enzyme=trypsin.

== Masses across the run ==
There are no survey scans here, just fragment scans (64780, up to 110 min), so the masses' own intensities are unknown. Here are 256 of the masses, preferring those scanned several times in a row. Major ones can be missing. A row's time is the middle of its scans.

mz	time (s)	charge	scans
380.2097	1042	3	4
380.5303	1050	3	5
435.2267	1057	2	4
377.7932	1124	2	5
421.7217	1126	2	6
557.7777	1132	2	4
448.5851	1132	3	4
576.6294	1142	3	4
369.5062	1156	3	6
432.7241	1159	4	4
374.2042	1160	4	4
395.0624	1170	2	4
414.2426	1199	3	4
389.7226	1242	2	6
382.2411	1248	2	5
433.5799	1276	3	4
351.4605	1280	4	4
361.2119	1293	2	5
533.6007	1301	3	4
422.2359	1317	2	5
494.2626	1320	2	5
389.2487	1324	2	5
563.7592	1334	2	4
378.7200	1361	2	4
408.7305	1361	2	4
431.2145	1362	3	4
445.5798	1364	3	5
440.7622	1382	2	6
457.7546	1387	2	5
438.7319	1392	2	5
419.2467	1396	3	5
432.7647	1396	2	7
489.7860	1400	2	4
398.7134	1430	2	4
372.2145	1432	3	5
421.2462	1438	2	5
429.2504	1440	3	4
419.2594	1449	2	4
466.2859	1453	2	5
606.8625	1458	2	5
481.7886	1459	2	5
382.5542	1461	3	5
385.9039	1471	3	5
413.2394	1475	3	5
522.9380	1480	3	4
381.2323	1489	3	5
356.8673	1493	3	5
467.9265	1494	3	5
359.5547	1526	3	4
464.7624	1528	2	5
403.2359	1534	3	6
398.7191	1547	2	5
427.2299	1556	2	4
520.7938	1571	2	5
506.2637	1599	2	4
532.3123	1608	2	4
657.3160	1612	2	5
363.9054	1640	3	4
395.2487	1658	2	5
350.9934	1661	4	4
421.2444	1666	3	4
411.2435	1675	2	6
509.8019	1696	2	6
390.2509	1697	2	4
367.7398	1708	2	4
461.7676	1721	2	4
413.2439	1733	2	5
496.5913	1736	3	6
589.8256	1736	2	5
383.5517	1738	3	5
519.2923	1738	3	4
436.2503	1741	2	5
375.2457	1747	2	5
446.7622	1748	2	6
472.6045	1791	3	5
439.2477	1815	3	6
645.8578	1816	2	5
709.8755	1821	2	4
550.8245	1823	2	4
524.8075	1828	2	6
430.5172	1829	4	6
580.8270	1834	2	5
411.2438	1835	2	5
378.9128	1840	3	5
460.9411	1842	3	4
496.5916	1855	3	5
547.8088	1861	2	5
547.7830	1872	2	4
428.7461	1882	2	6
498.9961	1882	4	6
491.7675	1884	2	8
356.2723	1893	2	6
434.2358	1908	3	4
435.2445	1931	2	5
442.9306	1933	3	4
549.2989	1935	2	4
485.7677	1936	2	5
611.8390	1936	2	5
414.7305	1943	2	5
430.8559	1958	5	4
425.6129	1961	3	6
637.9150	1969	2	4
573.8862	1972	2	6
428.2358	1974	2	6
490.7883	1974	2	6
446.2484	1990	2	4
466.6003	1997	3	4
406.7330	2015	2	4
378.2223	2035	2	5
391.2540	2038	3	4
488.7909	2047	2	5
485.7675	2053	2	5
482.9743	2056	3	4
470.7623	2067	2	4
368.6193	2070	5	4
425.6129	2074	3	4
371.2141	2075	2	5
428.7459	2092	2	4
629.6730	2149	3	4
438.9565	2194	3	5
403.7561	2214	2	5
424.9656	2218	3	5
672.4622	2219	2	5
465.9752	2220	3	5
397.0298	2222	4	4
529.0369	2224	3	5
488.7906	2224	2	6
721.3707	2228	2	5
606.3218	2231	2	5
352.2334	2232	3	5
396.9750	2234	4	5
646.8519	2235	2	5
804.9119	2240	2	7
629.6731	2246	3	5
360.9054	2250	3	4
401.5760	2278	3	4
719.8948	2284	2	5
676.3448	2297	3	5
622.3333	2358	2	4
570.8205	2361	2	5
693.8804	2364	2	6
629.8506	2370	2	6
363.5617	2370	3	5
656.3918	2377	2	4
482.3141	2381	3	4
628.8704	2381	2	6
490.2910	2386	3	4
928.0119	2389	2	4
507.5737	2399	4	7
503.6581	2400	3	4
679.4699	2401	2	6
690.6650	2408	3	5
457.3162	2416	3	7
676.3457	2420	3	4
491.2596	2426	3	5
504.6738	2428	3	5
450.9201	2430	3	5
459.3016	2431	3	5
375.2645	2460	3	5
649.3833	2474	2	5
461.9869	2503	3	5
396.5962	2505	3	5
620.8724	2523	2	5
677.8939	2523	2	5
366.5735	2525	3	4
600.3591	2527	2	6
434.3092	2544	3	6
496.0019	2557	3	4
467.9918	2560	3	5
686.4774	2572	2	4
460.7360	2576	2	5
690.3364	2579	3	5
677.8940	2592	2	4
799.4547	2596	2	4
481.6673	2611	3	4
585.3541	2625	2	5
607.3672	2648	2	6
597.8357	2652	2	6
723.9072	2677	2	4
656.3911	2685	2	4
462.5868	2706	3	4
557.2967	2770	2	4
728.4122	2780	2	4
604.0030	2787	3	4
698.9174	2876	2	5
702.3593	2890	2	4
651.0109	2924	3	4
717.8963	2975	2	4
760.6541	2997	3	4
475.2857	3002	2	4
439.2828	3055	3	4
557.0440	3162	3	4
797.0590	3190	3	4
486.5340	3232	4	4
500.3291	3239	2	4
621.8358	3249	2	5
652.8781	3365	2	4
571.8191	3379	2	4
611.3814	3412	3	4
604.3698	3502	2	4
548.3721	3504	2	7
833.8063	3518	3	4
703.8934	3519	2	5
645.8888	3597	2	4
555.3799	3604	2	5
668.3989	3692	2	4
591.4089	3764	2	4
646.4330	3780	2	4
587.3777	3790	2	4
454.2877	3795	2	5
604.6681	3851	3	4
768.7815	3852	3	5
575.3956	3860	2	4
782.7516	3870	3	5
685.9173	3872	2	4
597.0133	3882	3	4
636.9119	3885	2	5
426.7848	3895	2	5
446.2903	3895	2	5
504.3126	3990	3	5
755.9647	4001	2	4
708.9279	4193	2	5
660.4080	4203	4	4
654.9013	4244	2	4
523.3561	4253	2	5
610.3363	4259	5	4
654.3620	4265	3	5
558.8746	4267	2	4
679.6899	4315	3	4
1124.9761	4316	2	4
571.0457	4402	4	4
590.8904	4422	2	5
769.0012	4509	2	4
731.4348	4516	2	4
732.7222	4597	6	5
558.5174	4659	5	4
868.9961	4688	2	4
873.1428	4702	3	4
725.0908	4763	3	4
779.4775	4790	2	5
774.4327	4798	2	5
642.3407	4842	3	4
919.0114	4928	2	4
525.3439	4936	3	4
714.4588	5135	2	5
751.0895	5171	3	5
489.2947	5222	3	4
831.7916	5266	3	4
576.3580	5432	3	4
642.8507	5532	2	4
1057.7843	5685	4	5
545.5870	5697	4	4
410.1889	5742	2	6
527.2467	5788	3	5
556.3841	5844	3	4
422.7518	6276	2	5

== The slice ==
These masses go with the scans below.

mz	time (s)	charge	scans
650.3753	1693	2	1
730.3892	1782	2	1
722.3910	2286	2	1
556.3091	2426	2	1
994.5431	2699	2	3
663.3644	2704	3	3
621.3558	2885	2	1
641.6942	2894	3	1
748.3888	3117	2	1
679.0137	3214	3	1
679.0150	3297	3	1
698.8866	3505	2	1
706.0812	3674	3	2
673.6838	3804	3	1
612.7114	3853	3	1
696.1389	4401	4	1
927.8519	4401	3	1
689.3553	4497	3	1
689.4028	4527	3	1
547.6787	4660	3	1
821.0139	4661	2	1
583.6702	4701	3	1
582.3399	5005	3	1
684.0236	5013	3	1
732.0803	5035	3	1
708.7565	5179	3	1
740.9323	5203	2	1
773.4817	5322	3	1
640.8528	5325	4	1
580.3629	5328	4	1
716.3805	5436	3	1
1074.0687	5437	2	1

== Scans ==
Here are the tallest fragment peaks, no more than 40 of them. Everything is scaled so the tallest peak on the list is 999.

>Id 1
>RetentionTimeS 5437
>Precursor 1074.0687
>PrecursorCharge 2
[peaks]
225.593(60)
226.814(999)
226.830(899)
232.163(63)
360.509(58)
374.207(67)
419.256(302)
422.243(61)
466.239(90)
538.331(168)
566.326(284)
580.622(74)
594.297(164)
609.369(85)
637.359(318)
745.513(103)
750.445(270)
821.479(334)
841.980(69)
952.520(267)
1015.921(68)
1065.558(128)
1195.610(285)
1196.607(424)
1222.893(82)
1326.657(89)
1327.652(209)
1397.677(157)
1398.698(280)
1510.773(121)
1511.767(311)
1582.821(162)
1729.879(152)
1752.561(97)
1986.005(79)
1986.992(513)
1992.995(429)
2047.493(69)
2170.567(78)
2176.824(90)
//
Proposed sequence: (tmtpro)-NFALAMPYLVEQGFSR
Match confidence: confident
Next best: none found
Marked peaks: 374.207 = internal-PYL; 419.256 = b1; 466.239 = y4; 538.331 = a2; 566.326 = b2; 594.297 = y5; 609.369 = a3; 637.359 = b3; 750.445 = b4; 821.479 = b5; 952.520 = b6; 1065.558 = prec-NH3++; 1195.610 = y10; 1326.657 = y11; 1397.677 = y12; 1510.773 = y13

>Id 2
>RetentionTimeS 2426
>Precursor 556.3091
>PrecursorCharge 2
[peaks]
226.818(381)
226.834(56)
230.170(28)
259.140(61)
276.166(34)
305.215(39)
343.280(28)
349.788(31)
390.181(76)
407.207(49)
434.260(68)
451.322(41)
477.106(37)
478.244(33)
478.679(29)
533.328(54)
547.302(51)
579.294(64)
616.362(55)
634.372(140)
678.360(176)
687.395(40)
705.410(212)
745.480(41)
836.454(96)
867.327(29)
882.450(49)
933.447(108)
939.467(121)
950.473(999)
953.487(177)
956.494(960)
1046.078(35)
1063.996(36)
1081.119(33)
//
Proposed sequence: (tmtpro)-EVTAMTR
Match confidence: confident
Next best: none found
Marked peaks: 259.140 = y2-NH3; 276.166 = y2; 305.215 = intact tag; 390.181 = y3-NH3; 407.207 = y3; 434.260 = b1; 478.244 = y4; 533.328 = b2; 547.302 = prec-H2O++; 579.294 = y5; 616.362 = b3-H2O; 634.372 = b3; 678.360 = y6; 687.395 = b4-H2O; 705.410 = b4; 836.454 = b5

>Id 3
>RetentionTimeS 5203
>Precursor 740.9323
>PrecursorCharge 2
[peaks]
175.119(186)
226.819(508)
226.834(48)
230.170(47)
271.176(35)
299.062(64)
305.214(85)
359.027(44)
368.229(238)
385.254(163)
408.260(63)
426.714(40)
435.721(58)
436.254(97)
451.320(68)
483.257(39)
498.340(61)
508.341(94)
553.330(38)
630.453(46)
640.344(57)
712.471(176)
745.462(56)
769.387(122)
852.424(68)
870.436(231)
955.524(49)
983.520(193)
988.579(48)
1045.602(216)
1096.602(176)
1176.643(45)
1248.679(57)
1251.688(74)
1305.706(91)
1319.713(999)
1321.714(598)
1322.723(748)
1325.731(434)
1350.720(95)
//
Proposed sequence: (tmtpro)-MGFETILPLR
Match confidence: confident
Next best: none found
Marked peaks: 175.119 = y1; 271.176 = y2-NH3; 305.214 = intact tag; 368.229 = y3-NH3; 385.254 = y3; 408.260 = a1; 436.254 = b1; 498.340 = y4; 640.344 = b3; 712.471 = y6; 769.387 = b4; 852.424 = b5-H2O; 870.436 = b5; 955.524 = a6; 983.520 = b6; 988.579 = y8; 1045.602 = y9; 1096.602 = b7

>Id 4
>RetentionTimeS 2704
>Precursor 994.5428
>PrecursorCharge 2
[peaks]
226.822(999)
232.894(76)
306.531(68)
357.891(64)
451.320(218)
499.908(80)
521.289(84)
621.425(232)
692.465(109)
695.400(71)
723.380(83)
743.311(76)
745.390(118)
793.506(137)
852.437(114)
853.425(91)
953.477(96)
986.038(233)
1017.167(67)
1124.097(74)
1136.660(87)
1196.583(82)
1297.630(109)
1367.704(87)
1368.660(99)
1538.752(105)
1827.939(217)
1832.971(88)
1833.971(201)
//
Proposed sequence: (tmtpro)-SETTETQNTAGLK(tmtpro)
Match confidence: confident
Next best: none found
Marked peaks: 451.320 = y1; 521.289 = b2; 621.425 = y3; 692.465 = y4; 723.380 = b4; 793.506 = y5; 852.437 = b5; 953.477 = b6; 986.038 = prec-NH3++; 1136.660 = y8

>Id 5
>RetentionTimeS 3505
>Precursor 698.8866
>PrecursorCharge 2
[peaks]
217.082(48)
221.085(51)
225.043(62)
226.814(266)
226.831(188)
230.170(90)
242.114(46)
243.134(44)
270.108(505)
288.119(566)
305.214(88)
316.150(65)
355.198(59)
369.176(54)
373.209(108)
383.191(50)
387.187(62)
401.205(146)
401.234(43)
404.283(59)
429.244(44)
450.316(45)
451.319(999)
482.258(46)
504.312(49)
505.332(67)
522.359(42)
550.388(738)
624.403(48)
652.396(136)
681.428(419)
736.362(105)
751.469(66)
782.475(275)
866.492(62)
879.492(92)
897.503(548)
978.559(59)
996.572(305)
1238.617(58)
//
Proposed sequence: GTEIVDTMVK(tmtpro)
Match confidence: confident
Next best: none found
Marked peaks: 217.082 = internal-DT; 243.134 = internal-EI; 270.108 = b3-H2O; 288.119 = b3; 305.214 = intact tag; 316.150 = internal-VDT; 373.209 = a4; 383.191 = b4-H2O; 401.205 = b4; 451.319 = y1; 482.258 = b5-H2O; 550.388 = y2; 681.428 = y3; 782.475 = y4; 879.492 = y5-H2O; 897.503 = y5; 978.559 = y6-H2O; 996.572 = y6

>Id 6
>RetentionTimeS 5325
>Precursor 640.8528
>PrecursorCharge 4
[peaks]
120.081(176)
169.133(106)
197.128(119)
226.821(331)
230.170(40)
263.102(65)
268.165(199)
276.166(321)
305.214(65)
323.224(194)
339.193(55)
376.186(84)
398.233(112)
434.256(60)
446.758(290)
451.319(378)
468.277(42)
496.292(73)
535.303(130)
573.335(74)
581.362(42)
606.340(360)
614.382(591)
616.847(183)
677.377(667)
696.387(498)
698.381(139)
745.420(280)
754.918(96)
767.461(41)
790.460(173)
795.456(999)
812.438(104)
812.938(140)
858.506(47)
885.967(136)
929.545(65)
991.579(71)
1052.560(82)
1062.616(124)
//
Proposed sequence: unknown

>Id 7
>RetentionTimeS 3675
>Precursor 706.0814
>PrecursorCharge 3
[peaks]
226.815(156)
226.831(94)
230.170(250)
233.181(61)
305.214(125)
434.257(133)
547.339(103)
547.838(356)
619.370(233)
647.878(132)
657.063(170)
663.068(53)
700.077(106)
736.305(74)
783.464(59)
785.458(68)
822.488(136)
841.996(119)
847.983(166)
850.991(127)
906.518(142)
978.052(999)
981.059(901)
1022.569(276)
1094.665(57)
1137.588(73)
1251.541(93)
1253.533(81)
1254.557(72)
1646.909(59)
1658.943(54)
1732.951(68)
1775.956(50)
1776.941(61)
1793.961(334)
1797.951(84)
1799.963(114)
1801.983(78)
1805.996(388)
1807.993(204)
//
Proposed sequence: (tmtpro)-ELK(tmtpro)DAEK(tmtpro)ELE
Match confidence: confident
Next best: none found
Marked peaks: 305.214 = intact tag; 434.257 = b1; 547.339 = b2; 547.838 = b4++; 619.370 = internal-K(tmtpro)DA; 647.878 = b6++; 700.077 = prec-H2O+++; 785.458 = y8++; 822.488 = y4; 841.996 = y9++; 1022.569 = y6; 1094.665 = b4; 1137.588 = y7

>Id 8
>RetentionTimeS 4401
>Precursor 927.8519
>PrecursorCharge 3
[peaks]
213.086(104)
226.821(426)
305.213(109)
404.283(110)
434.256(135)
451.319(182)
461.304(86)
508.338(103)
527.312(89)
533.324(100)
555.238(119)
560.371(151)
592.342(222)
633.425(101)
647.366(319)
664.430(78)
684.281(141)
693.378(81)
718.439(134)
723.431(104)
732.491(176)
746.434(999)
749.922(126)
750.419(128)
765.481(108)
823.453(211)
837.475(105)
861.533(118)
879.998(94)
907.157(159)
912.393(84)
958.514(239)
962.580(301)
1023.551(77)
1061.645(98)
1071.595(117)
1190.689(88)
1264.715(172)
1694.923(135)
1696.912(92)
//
Proposed sequence: (tmtpro)-SNK(tmtpro)DGSSTIFLWNSANK(tmtpro)
Match confidence: confident
Next best: none found
Marked peaks: 305.213 = intact tag; 451.319 = y1; 527.312 = b4++; 693.378 = b8++; 723.431 = y4; 749.922 = b9++; 750.419 = b9++ M+1; 823.453 = b10++; 837.475 = y5; 879.998 = b11++; 1023.551 = y6
Likely also present: (tmtpro)-VGMPTMAVTGVGK(tmtpro), charge 2, m/z 928.54; its peaks: 461.304 = b2; 508.338 = y2; 592.342 = b3; 664.430 = y4; 765.481 = y5; 1264.715 = y10

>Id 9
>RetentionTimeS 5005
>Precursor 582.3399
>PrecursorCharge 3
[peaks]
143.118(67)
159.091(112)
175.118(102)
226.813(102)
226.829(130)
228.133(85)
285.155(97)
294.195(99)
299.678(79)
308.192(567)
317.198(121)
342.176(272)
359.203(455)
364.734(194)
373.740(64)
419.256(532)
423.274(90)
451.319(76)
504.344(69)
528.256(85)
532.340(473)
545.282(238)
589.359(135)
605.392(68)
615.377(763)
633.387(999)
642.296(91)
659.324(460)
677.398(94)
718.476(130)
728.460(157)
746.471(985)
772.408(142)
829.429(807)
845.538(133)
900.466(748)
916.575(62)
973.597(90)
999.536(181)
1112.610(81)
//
Proposed sequence: (tmtpro)-NLTLVAGINWPSR
Match confidence: confident
Next best: none found
Marked peaks: 159.091 = Imm-W; 175.118 = y1; 228.133 = internal-IN; 285.155 = internal-GIN; 342.176 = y3-NH3; 359.203 = y3; 419.256 = b1; 504.344 = a2; 528.256 = y4-NH3; 532.340 = b2; 545.282 = y4; 605.392 = a3; 615.377 = b3-H2O; 633.387 = b3; 642.296 = y5-NH3; 659.324 = y5; 718.476 = a4; 728.460 = b4-H2O; 746.471 = b4; 772.408 = y6; 829.429 = y7; 845.538 = b5; 900.466 = y8; 916.575 = b6; 973.597 = b7; 999.536 = y9; 1112.610 = y10

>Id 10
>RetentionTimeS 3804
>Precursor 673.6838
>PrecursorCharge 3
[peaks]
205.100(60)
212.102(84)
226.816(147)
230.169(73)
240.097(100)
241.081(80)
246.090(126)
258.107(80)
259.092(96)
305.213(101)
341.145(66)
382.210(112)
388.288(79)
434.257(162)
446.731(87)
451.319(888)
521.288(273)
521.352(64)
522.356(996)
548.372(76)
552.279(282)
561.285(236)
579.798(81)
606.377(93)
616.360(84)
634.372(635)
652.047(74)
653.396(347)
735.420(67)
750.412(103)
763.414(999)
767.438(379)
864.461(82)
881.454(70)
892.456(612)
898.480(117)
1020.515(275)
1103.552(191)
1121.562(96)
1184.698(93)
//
Proposed sequence: (tmtpro)-ESLEEQTMNMAK(tmtpro)
Match confidence: confident
Next best: none found
Marked peaks: 240.097 = internal-EQ-H2O; 241.081 = internal-EE-H2O; 246.090 = internal-MN; 258.107 = internal-EQ; 259.092 = internal-EE; 305.213 = intact tag; 434.257 = b1; 451.319 = y1; 521.288 = b2; 522.356 = y2; 606.377 = a3; 616.360 = b3-H2O; 634.372 = b3; 653.396 = y3; 735.420 = a4; 750.412 = y4-NH3; 763.414 = b4; 767.438 = y4; 864.461 = a5; 881.454 = y5-NH3; 892.456 = b5; 898.480 = y5; 1020.515 = b6; 1103.552 = b7-H2O; 1121.562 = b7

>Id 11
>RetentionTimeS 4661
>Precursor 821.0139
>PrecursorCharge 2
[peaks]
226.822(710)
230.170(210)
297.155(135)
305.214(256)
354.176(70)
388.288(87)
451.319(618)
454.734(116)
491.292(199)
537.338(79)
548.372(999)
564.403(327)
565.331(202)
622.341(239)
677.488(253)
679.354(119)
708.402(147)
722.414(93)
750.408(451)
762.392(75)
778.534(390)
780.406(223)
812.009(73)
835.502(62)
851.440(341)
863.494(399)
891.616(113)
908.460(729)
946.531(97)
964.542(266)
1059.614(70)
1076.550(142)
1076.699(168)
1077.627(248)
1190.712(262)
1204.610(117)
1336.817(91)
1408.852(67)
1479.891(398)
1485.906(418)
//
Proposed sequence: (tmtpro)-PYGQITLLK(tmtpro)
Match confidence: confident
Next best: none found
Marked peaks: 305.214 = intact tag; 451.319 = y1; 537.338 = a2; 564.403 = y2; 565.331 = b2; 677.488 = y3; 722.414 = a4; 750.408 = b4; 778.534 = y4; 812.009 = prec-H2O++; 835.502 = a5; 863.494 = b5; 891.616 = y5; 946.531 = b6-H2O; 964.542 = b6; 1059.614 = b7-H2O; 1076.699 = y7; 1077.627 = b7; 1190.712 = b8

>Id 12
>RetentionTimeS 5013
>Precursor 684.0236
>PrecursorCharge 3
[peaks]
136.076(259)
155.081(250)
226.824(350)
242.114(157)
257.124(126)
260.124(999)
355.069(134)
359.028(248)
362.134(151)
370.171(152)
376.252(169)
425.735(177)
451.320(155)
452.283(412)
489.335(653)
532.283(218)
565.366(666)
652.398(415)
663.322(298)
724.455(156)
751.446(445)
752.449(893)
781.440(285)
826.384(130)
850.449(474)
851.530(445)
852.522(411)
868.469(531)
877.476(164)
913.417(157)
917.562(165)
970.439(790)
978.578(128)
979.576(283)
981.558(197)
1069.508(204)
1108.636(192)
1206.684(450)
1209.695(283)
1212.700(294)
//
Proposed sequence: (tmtpro)-AIYESLVGSYMTAGQR
Match confidence: confident
Next best: none found
Marked peaks: 136.076 = Imm-Y; 257.124 = internal-AGQ; 376.252 = b1; 489.335 = b2; 532.283 = y5; 652.398 = b3; 663.322 = y6; 781.440 = b4; 826.384 = y7; 868.469 = b5; 913.417 = y8; 970.439 = y9; 981.558 = b6; 1069.508 = y10

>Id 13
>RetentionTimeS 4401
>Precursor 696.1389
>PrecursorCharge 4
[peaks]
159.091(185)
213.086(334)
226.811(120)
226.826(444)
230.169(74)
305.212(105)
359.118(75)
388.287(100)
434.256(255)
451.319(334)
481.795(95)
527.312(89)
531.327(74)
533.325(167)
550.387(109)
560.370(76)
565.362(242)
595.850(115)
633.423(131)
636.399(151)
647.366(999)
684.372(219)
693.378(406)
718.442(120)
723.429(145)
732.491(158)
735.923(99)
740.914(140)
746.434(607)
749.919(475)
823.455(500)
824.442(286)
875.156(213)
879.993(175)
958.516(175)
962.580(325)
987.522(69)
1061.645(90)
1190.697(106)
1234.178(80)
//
Same neutral mass as scan 8, at another charge and at about the same time. The peaks in common include that scan's b4++, b8++, b9++, b10++, b11++, y1 and y4.
Proposed sequence: (tmtpro)-SNK(tmtpro)DGSSTIFLWNSANK(tmtpro)
Match confidence: confident
Next best: none found
Marked peaks: 159.091 = Imm-W; 305.212 = intact tag; 451.319 = y1; 527.312 = b4++; 565.362 = y2; 636.399 = y3; 684.372 = b8-H2O++; 693.378 = b8++; 723.429 = y4; 740.914 = b9-H2O++; 749.919 = b9++; 823.455 = b10++; 879.993 = b11++

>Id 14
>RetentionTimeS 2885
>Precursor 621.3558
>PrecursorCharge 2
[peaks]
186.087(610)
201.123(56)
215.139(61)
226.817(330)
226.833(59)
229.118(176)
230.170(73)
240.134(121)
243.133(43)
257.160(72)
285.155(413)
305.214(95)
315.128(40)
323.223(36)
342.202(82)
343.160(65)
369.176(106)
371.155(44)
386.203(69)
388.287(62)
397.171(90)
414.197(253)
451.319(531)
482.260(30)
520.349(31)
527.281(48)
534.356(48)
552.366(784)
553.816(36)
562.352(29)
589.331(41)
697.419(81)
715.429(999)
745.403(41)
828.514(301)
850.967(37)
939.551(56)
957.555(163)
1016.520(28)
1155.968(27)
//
Proposed sequence: ANVEIYTK(tmtpro)
Match confidence: confident
Next best: none found
Marked peaks: 186.087 = b2; 201.123 = internal-VE-CO; 215.139 = internal-EI-CO; 229.118 = internal-VE; 243.133 = internal-EI; 257.160 = a3; 285.155 = b3; 305.214 = intact tag; 342.202 = internal-VEI; 343.160 = internal-NVE; 386.203 = a4; 397.171 = b4-NH3; 414.197 = b4; 451.319 = y1; 527.281 = b5; 534.356 = y2-H2O; 552.366 = y2; 697.419 = y3-H2O; 715.429 = y3; 828.514 = y4; 939.551 = y5-H2O; 957.555 = y5

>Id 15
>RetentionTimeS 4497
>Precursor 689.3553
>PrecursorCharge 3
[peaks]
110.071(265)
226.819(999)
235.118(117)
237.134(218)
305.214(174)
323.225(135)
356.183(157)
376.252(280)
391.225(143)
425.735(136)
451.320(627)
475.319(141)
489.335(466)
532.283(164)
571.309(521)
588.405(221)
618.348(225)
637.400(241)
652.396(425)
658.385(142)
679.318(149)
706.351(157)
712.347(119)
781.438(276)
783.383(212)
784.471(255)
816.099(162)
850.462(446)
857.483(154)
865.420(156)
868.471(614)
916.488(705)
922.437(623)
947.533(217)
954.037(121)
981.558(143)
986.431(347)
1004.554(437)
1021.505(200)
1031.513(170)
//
Relative to scan 12, the neutral mass is about 16.00 Da heavier. Shared peaks include scan 12's b1, b2, b3, b4, b5, b6 and y5. Shifted by that mass: scan 12's y6 to 679.318, y9 to 986.431.
Proposed sequence: (tmtpro)-AIYESLVGSYM(ox)TAGQR
Match confidence: confident
Next best: none found
Marked peaks: 305.214 = intact tag; 376.252 = b1; 489.335 = b2; 532.283 = y5; 652.396 = b3; 679.318 = y6; 781.438 = b4; 850.462 = b5-H2O; 865.420 = y8-CH4SO; 868.471 = b5; 922.437 = y9-CH4SO; 981.558 = b6; 986.431 = y9; 1021.505 = y10-CH4SO

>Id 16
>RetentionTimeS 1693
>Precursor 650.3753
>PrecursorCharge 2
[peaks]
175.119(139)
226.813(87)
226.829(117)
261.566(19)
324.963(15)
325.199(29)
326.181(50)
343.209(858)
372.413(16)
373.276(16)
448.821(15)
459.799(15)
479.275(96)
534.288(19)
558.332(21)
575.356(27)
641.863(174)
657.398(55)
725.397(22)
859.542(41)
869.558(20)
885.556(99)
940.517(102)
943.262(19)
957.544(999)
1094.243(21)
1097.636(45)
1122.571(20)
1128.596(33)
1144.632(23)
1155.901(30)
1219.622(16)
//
Proposed sequence: no reliable match

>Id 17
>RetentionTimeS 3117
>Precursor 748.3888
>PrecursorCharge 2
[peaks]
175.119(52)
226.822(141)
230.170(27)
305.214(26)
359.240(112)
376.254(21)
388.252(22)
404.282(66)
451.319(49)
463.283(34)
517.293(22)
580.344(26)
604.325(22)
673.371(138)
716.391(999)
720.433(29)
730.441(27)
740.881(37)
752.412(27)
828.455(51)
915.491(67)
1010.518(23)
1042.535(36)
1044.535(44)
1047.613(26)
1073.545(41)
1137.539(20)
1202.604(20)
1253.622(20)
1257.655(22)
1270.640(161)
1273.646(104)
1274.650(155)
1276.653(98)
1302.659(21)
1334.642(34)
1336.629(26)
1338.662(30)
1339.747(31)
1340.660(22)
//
Proposed sequence: (tmtpro)-M(ox)ESPLGSDLAR
Match confidence: probable
Next best: none found
Marked peaks: 175.119 = y1; 305.214 = intact tag; 359.240 = y3; 517.293 = b2-CH4SO; 604.325 = b3-CH4SO; 716.391 = prec-CH4SO++; 828.455 = y8; 915.491 = y9; 1044.535 = y10; 1073.545 = b8-CH4SO; 1137.539 = b8; 1257.655 = b10-CH4SO

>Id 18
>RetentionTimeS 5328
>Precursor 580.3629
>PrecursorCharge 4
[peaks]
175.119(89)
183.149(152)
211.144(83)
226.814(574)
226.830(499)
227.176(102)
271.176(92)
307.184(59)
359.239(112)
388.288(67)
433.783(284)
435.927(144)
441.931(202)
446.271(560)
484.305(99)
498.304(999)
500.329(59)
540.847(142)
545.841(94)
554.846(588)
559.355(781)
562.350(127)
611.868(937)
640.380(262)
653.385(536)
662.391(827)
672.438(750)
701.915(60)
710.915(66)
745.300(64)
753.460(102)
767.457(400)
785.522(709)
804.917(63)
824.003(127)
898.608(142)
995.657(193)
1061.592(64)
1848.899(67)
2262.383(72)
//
Proposed sequence: (tmtpro)-EK(tmtpro)EINTPILILSALR
Match confidence: probable
Next best: none found
Marked peaks: 175.119 = y1; 183.149 = internal-PI-CO; 211.144 = internal-PI; 227.176 = internal-IL; 271.176 = y2-NH3; 359.239 = y3; 433.783 = b2++; 446.271 = y4; 498.304 = b3++; 545.841 = b4-H2O++; 554.846 = b4++; 559.355 = y5; 562.350 = internal-K(tmtpro)E; 611.868 = b5++; 653.385 = b6-H2O++; 662.391 = b6++; 672.438 = y6; 701.915 = b7-H2O++; 710.915 = b7++; 767.457 = b8++; 785.522 = y7; 824.003 = b9++; 898.608 = y8; 995.657 = y9

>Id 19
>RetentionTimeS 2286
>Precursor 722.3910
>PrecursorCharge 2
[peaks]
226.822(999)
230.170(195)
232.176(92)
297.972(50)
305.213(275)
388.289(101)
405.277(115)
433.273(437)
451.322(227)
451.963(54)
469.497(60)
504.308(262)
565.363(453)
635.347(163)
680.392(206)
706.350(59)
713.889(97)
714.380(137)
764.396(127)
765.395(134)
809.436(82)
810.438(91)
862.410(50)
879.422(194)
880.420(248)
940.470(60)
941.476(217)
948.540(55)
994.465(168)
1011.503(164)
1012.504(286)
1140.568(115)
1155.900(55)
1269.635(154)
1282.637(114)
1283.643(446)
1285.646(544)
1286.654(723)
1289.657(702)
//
Proposed sequence: (tmtpro)-QAMEDNK(tmtpro)
Match confidence: confident
Next best: none found
Marked peaks: 305.213 = intact tag; 405.277 = a1; 433.273 = b1; 451.322 = y1; 504.308 = b2; 565.363 = y2; 635.347 = b3; 680.392 = y3; 713.889 = prec-NH3++; 764.396 = b4; 809.436 = y4; 862.410 = b5-NH3; 879.422 = b5; 940.470 = y5; 994.465 = y6-NH3; 1011.503 = y6

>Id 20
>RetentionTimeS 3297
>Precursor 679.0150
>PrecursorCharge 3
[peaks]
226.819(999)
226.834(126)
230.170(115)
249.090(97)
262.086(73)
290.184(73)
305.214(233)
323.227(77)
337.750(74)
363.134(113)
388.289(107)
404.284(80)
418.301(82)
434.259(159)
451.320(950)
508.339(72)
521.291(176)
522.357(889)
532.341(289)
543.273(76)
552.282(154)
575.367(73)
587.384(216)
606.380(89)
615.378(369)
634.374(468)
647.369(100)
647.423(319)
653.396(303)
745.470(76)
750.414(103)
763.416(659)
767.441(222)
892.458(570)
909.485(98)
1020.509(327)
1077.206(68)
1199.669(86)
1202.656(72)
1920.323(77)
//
Compared with scan 10, the neutral mass is about 15.99 Da heavier. Shared peaks include that scan's b3, b4, b5, b6, y1, y2, y3 and y4.
Proposed sequence: (tmtpro)-ESLEEQTM(ox)NMAK(tmtpro)
Match confidence: confident
Next best: none found
Marked peaks: 249.090 = internal-TM(ox); 262.086 = internal-M(ox)N; 305.214 = intact tag; 363.134 = internal-TM(ox)N; 434.259 = b1; 451.320 = y1; 521.291 = b2; 522.357 = y2; 606.380 = a3; 634.374 = b3; 653.396 = y3; 750.414 = y4-NH3; 763.416 = b4; 767.441 = y4; 892.458 = b5; 1020.509 = b6

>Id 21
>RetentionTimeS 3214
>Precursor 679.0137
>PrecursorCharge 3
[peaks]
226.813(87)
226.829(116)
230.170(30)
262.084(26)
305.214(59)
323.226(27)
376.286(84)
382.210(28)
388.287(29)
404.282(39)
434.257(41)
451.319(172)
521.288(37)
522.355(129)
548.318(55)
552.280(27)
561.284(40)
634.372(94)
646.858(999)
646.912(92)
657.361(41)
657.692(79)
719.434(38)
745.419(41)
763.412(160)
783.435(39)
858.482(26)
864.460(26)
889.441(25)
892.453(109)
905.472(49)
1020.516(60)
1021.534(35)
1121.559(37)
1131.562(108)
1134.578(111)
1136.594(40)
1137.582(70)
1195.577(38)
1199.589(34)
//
The same precursor as scan 20. A modification may sit on another residue here, which would move the fragments between the two sites. The peaks in common include that scan's b1, b2, b3, b4, b5, b6, y1 and y2.
Proposed sequence: (tmtpro)-ESLEEQTMNM(ox)AK(tmtpro)
Match confidence: probable
Next best: (tmtpro)-ESLEEQTM(ox)NMAK(tmtpro), unlikely
The peaks do not settle the modification site.
Marked peaks for the leading candidate: 305.214 = intact tag; 434.257 = b1; 451.319 = y1; 521.288 = b2; 522.355 = y2; 634.372 = b3; 719.434 = y4-CH4SO; 763.412 = b4; 783.435 = y4; 864.460 = a5; 892.453 = b5; 1020.516 = b6; 1121.559 = b7

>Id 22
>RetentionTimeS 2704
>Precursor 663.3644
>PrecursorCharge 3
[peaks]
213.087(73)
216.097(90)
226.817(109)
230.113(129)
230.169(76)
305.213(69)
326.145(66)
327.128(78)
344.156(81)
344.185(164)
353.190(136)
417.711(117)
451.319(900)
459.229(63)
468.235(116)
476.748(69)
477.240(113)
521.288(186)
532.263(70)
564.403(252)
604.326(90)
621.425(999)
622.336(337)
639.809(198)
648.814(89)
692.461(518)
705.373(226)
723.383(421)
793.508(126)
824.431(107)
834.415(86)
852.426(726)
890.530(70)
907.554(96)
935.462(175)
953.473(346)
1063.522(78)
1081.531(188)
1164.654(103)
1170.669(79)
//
Same neutral mass as scan 4, at another charge and at about the same time. The peaks in common include that scan's b2, b4, b5, b6, y1, y3, y4 and y5.
Proposed sequence: (tmtpro)-SETTETQNTAGLK(tmtpro)
Match confidence: confident
Next best: none found
Marked peaks: 216.097 = internal-NT; 230.113 = internal-TQ; 305.213 = intact tag; 326.145 = internal-TQN-H2O; 344.156 = internal-TQN; 451.319 = y1; 521.288 = b2; 564.403 = y2; 604.326 = b3-H2O; 621.425 = y3; 622.336 = b3; 692.461 = y4; 705.373 = b4-H2O; 723.383 = b4; 793.508 = y5; 824.431 = a5; 834.415 = b5-H2O; 852.426 = b5; 890.530 = y6-NH3; 907.554 = y6; 935.462 = b6-H2O; 953.473 = b6; 1063.522 = b7-H2O; 1081.531 = b7

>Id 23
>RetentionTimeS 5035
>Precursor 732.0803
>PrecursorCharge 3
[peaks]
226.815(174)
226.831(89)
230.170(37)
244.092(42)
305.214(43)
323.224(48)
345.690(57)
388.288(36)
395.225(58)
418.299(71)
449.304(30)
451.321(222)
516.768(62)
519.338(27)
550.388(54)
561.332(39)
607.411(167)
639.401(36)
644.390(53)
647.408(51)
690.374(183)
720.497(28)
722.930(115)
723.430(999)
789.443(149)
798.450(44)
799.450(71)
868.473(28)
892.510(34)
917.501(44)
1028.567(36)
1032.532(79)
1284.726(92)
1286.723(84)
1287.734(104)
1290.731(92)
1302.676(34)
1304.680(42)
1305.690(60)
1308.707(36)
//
Proposed sequence: (tmtpro)-GAQEVQDIEAELGVK(tmtpro)
Match confidence: confident
Next best: none found
Marked peaks: 305.214 = intact tag; 451.321 = y1; 550.388 = y2; 561.332 = b3; 607.411 = y3; 690.374 = b4; 720.497 = y4; 789.443 = b5; 917.501 = b6; 1032.532 = b7

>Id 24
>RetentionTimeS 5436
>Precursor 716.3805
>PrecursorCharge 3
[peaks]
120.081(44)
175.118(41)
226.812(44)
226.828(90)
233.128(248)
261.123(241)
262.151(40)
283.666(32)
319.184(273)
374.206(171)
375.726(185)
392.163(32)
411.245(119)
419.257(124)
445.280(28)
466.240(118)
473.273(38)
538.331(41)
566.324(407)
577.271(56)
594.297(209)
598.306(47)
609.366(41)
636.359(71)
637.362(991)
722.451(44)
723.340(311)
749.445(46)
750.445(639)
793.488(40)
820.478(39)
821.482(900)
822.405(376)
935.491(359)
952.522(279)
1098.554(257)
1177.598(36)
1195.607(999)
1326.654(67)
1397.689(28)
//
Same neutral mass as scan 1, in a different charge state and at about the same time. Recurring here: that scan's b4, b5, b6, y4, y5, y10, y11 and y12.
Proposed sequence: (tmtpro)-NFALAMPYLVEQGFSR
Match confidence: confident
Next best: none found
Marked peaks: 120.081 = Imm-F; 175.118 = y1; 233.128 = internal-PY-CO; 261.123 = internal-PY; 262.151 = y2; 374.206 = internal-PYL; 392.163 = internal-MPY; 419.257 = b1; 466.240 = y4; 473.273 = internal-PYLV; 538.331 = a2; 566.324 = b2; 577.271 = y5-NH3; 594.297 = y5; 598.306 = y10++; 609.366 = a3; 637.362 = b3; 722.451 = a4; 723.340 = y6; 750.445 = b4; 793.488 = a5; 821.482 = b5; 822.405 = y7; 935.491 = y8; 952.522 = b6; 1098.554 = y9; 1177.598 = y10-H2O; 1195.607 = y10; 1326.654 = y11; 1397.689 = y12

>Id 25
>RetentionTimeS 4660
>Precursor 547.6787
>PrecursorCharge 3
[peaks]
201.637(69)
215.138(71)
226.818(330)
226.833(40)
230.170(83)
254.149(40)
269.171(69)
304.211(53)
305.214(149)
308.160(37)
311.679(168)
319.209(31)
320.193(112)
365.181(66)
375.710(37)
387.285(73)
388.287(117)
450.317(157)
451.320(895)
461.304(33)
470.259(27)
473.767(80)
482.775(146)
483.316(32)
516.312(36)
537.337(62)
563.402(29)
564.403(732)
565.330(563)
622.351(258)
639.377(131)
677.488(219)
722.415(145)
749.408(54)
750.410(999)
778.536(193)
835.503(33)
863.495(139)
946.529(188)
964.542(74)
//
Same neutral mass as scan 11, in a different charge state and at about the same time. The peaks in common include that scan's b2, b4, b5, b6, y1, y2, y3 and y4.
Proposed sequence: (tmtpro)-PYGQITLLK(tmtpro)
Match confidence: confident
Next best: none found
Marked peaks: 215.138 = internal-IT; 305.214 = intact tag; 451.320 = y1; 537.337 = a2; 564.403 = y2; 565.330 = b2; 622.351 = b3; 677.488 = y3; 722.415 = a4; 750.410 = b4; 778.536 = y4; 835.503 = a5; 863.495 = b5; 946.529 = b6-H2O; 964.542 = b6

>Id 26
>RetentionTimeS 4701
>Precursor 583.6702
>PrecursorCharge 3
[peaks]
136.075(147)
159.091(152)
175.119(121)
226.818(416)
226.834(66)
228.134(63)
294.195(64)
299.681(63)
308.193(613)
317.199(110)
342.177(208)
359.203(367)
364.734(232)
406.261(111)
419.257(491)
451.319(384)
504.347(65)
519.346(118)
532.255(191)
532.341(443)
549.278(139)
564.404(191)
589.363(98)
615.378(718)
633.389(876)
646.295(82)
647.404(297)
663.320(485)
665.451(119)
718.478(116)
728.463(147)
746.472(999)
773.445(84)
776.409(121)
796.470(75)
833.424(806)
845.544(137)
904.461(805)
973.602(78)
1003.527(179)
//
Compared with scan 9, the neutral mass is about 3.99 Da heavier. Recurring here: scan 9's b1, b2, b3, b4, b5, b7, y1 and y3. Shifted by that mass: that scan's y4 to 549.278, y5 to 663.320, y6 to 776.409, y7 to 833.424, y8 to 904.461.
Proposed sequence: (tmtpro)-NLTLVAGINW(kyn)PSR
Match confidence: probable
Next best: none found
Marked peaks: 159.091 = Imm-W; 175.119 = y1; 228.134 = internal-IN; 342.177 = y3-NH3; 359.203 = y3; 419.257 = b1; 504.347 = a2; 532.255 = y4-NH3; 532.341 = b2; 549.278 = y4; 615.378 = b3-H2O; 633.389 = b3; 646.295 = y5-NH3; 663.320 = y5; 718.478 = a4; 728.463 = b4-H2O; 746.472 = b4; 776.409 = y6; 833.424 = y7; 845.544 = b5; 904.461 = y8; 973.602 = b7; 1003.527 = y9

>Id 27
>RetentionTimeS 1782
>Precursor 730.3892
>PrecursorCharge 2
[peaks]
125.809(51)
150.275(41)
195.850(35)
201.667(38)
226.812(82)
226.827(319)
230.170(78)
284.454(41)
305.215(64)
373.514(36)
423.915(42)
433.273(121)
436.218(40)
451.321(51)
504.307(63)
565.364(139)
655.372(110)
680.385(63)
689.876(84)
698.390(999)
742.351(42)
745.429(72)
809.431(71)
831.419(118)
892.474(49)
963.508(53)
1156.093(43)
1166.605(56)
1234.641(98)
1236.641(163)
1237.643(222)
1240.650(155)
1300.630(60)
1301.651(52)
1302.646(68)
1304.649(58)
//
Relative to scan 19, this peptide measures about 16.00 Da heavier. Recurring here: that scan's b1, b2, y1, y2, y3 and y4.
Proposed sequence: (tmtpro)-QAM(ox)EDNK(tmtpro)
Match confidence: probable
Next best: none found
Marked peaks: 305.215 = intact tag; 433.273 = b1; 451.321 = y1; 504.307 = b2; 565.364 = y2; 680.385 = y3; 698.390 = prec-CH4SO++; 809.431 = y4; 831.419 = b5-CH4SO; 892.474 = y5-CH4SO; 963.508 = y6-CH4SO

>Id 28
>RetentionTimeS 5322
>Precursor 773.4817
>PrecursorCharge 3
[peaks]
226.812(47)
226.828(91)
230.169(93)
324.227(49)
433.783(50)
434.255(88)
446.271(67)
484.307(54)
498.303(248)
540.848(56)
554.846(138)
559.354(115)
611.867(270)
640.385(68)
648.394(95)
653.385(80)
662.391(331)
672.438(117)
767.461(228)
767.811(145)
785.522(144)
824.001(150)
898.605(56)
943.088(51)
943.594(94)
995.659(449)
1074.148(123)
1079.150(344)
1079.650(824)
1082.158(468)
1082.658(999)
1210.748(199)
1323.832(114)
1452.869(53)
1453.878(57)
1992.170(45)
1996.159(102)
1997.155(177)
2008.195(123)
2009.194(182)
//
The same neutral mass as scan 18, in a different charge state and at about the same time. Shared peaks include scan 18's b8++, b9++, y4, y5, y6, y7, y8 and y9.
Proposed sequence: (tmtpro)-EK(tmtpro)EINTPILILSALR
Match confidence: confident
Next best: none found
Marked peaks: 324.227 = internal-PIL; 433.783 = b2++; 434.255 = b1; 446.271 = y4; 498.303 = b3++; 554.846 = b4++; 559.354 = y5; 611.867 = b5++; 653.385 = b6-H2O++; 662.391 = b6++; 672.438 = y6; 767.461 = b8++; 767.811 = prec-NH3+++; 785.522 = y7; 824.001 = b9++; 898.605 = y8; 943.088 = y14++; 943.594 = y14++ M+1; 995.659 = y9; 1210.748 = y11; 1323.832 = y12; 1452.869 = y13; 1453.878 = y13 M+1

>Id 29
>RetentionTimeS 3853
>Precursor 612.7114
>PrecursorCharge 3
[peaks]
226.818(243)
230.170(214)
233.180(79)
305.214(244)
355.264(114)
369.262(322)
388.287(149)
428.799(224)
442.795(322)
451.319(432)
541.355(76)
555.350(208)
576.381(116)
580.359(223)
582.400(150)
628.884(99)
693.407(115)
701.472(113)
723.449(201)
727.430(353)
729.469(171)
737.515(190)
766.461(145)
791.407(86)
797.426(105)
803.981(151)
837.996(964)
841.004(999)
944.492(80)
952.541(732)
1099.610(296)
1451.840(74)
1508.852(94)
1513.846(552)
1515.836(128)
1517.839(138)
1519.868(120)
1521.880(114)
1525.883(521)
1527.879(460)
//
Proposed sequence: (tmtpro)-K(tmtpro)FPQFEK(tmtpro)
Match confidence: confident
Next best: none found
Marked peaks: 305.214 = intact tag; 369.262 = b1++; 442.795 = b2++; 451.319 = y1; 555.350 = b4++; 580.359 = y2; 628.884 = b5++; 693.407 = b6++; 727.430 = y3; 737.515 = b1; 952.541 = y5; 1099.610 = y6

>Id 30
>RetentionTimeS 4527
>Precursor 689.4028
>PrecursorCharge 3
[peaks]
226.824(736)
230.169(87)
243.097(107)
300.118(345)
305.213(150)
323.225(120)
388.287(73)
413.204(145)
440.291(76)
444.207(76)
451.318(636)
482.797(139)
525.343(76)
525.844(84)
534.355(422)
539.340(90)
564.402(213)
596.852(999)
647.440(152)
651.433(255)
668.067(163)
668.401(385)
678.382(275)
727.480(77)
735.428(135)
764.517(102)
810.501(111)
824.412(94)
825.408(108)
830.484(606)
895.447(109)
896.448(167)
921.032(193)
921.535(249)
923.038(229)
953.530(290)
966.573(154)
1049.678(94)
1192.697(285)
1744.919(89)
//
Proposed sequence: (tmtpro)-RVALYGIDYLM(ox)K(tmtpro)
Match confidence: probable
Next best: none found
Marked peaks: 305.213 = intact tag; 451.318 = y1; 482.797 = b6++; 534.355 = y2-CH4SO; 539.340 = b7++; 596.852 = b8++; 647.440 = y3-CH4SO; 668.067 = prec-CH4SO+++; 668.401 = prec-CH4SO+++ M+1; 678.382 = b9++; 727.480 = b4-NH3; 810.501 = y4-CH4SO; 1192.697 = b8

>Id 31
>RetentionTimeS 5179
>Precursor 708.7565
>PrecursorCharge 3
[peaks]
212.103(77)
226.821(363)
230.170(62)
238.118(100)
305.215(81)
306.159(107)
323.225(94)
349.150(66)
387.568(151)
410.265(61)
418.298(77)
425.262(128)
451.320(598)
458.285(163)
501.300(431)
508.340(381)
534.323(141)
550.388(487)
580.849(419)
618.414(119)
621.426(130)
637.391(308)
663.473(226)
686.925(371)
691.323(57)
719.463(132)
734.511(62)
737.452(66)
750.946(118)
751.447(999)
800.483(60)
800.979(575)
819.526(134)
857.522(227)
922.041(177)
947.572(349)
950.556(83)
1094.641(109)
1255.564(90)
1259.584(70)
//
Proposed sequence: (tmtpro)-LTVTIDFPNPTIGK(tmtpro)
Match confidence: confident
Next best: none found
Marked peaks: 305.215 = intact tag; 410.265 = y5++; 418.298 = b1; 451.320 = y1; 458.285 = y6-H2O++; 508.340 = y2; 618.414 = b3; 621.426 = y3; 719.463 = b4; 819.526 = y5; 947.572 = b6; 1094.641 = b7

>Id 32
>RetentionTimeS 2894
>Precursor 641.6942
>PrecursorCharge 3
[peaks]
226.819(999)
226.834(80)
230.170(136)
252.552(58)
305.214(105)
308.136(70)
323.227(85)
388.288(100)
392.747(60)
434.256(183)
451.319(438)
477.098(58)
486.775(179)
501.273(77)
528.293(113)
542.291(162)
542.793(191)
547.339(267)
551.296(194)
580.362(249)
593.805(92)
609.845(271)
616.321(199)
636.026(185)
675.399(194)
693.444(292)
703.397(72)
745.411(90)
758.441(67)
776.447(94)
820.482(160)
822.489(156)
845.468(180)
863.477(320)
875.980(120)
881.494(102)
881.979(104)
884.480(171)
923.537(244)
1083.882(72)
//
Proposed sequence: (tmtpro)-ELQTSHTELEK(tmtpro)
Match confidence: confident
Next best: none found
Marked peaks: 305.214 = intact tag; 434.256 = b1; 451.319 = y1; 542.291 = b7-H2O++; 542.793 = b7-H2O++ M+1; 547.339 = b2; 551.296 = b7++; 580.362 = y2; 616.321 = y8-NH3++; 675.399 = b3; 693.444 = y3; 745.411 = y10++; 758.441 = b4-H2O; 776.447 = b4; 822.489 = y4; 845.468 = b5-H2O; 863.477 = b5; 923.537 = y5

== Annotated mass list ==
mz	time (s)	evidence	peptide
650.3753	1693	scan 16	unknown
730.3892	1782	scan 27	(tmtpro)-QAM(ox)EDNK(tmtpro)
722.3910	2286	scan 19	(tmtpro)-QAMEDNK(tmtpro)
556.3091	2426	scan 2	(tmtpro)-EVTAMTR
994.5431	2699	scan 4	(tmtpro)-SETTETQNTAGLK(tmtpro)
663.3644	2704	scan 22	(tmtpro)-SETTETQNTAGLK(tmtpro)
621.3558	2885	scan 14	ANVEIYTK(tmtpro)
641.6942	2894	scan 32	(tmtpro)-ELQTSHTELEK(tmtpro)
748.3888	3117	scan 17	(tmtpro)-M(ox)ESPLGSDLAR
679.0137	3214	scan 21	(tmtpro)-ESLEEQTMNM(ox)AK(tmtpro) (site uncertain)
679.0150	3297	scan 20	(tmtpro)-ESLEEQTM(ox)NMAK(tmtpro)
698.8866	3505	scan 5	GTEIVDTMVK(tmtpro)
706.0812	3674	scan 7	(tmtpro)-ELK(tmtpro)DAEK(tmtpro)ELE
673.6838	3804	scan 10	(tmtpro)-ESLEEQTMNMAK(tmtpro)
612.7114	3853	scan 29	(tmtpro)-K(tmtpro)FPQFEK(tmtpro)
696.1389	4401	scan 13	(tmtpro)-SNK(tmtpro)DGSSTIFLWNSANK(tmtpro)
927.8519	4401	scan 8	(tmtpro)-SNK(tmtpro)DGSSTIFLWNSANK(tmtpro)
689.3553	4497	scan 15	(tmtpro)-AIYESLVGSYM(ox)TAGQR
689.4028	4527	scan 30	(tmtpro)-RVALYGIDYLM(ox)K(tmtpro)
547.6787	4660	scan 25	(tmtpro)-PYGQITLLK(tmtpro)
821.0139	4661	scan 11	(tmtpro)-PYGQITLLK(tmtpro)
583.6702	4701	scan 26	(tmtpro)-NLTLVAGINW(kyn)PSR
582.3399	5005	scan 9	(tmtpro)-NLTLVAGINWPSR
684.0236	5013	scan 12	(tmtpro)-AIYESLVGSYMTAGQR
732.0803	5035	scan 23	(tmtpro)-GAQEVQDIEAELGVK(tmtpro)
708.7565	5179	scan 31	(tmtpro)-LTVTIDFPNPTIGK(tmtpro)
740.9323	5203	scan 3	(tmtpro)-MGFETILPLR
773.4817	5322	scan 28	(tmtpro)-EK(tmtpro)EINTPILILSALR
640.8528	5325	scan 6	unknown
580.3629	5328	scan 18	(tmtpro)-EK(tmtpro)EINTPILILSALR
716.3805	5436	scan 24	(tmtpro)-NFALAMPYLVEQGFSR
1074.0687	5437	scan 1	(tmtpro)-NFALAMPYLVEQGFSR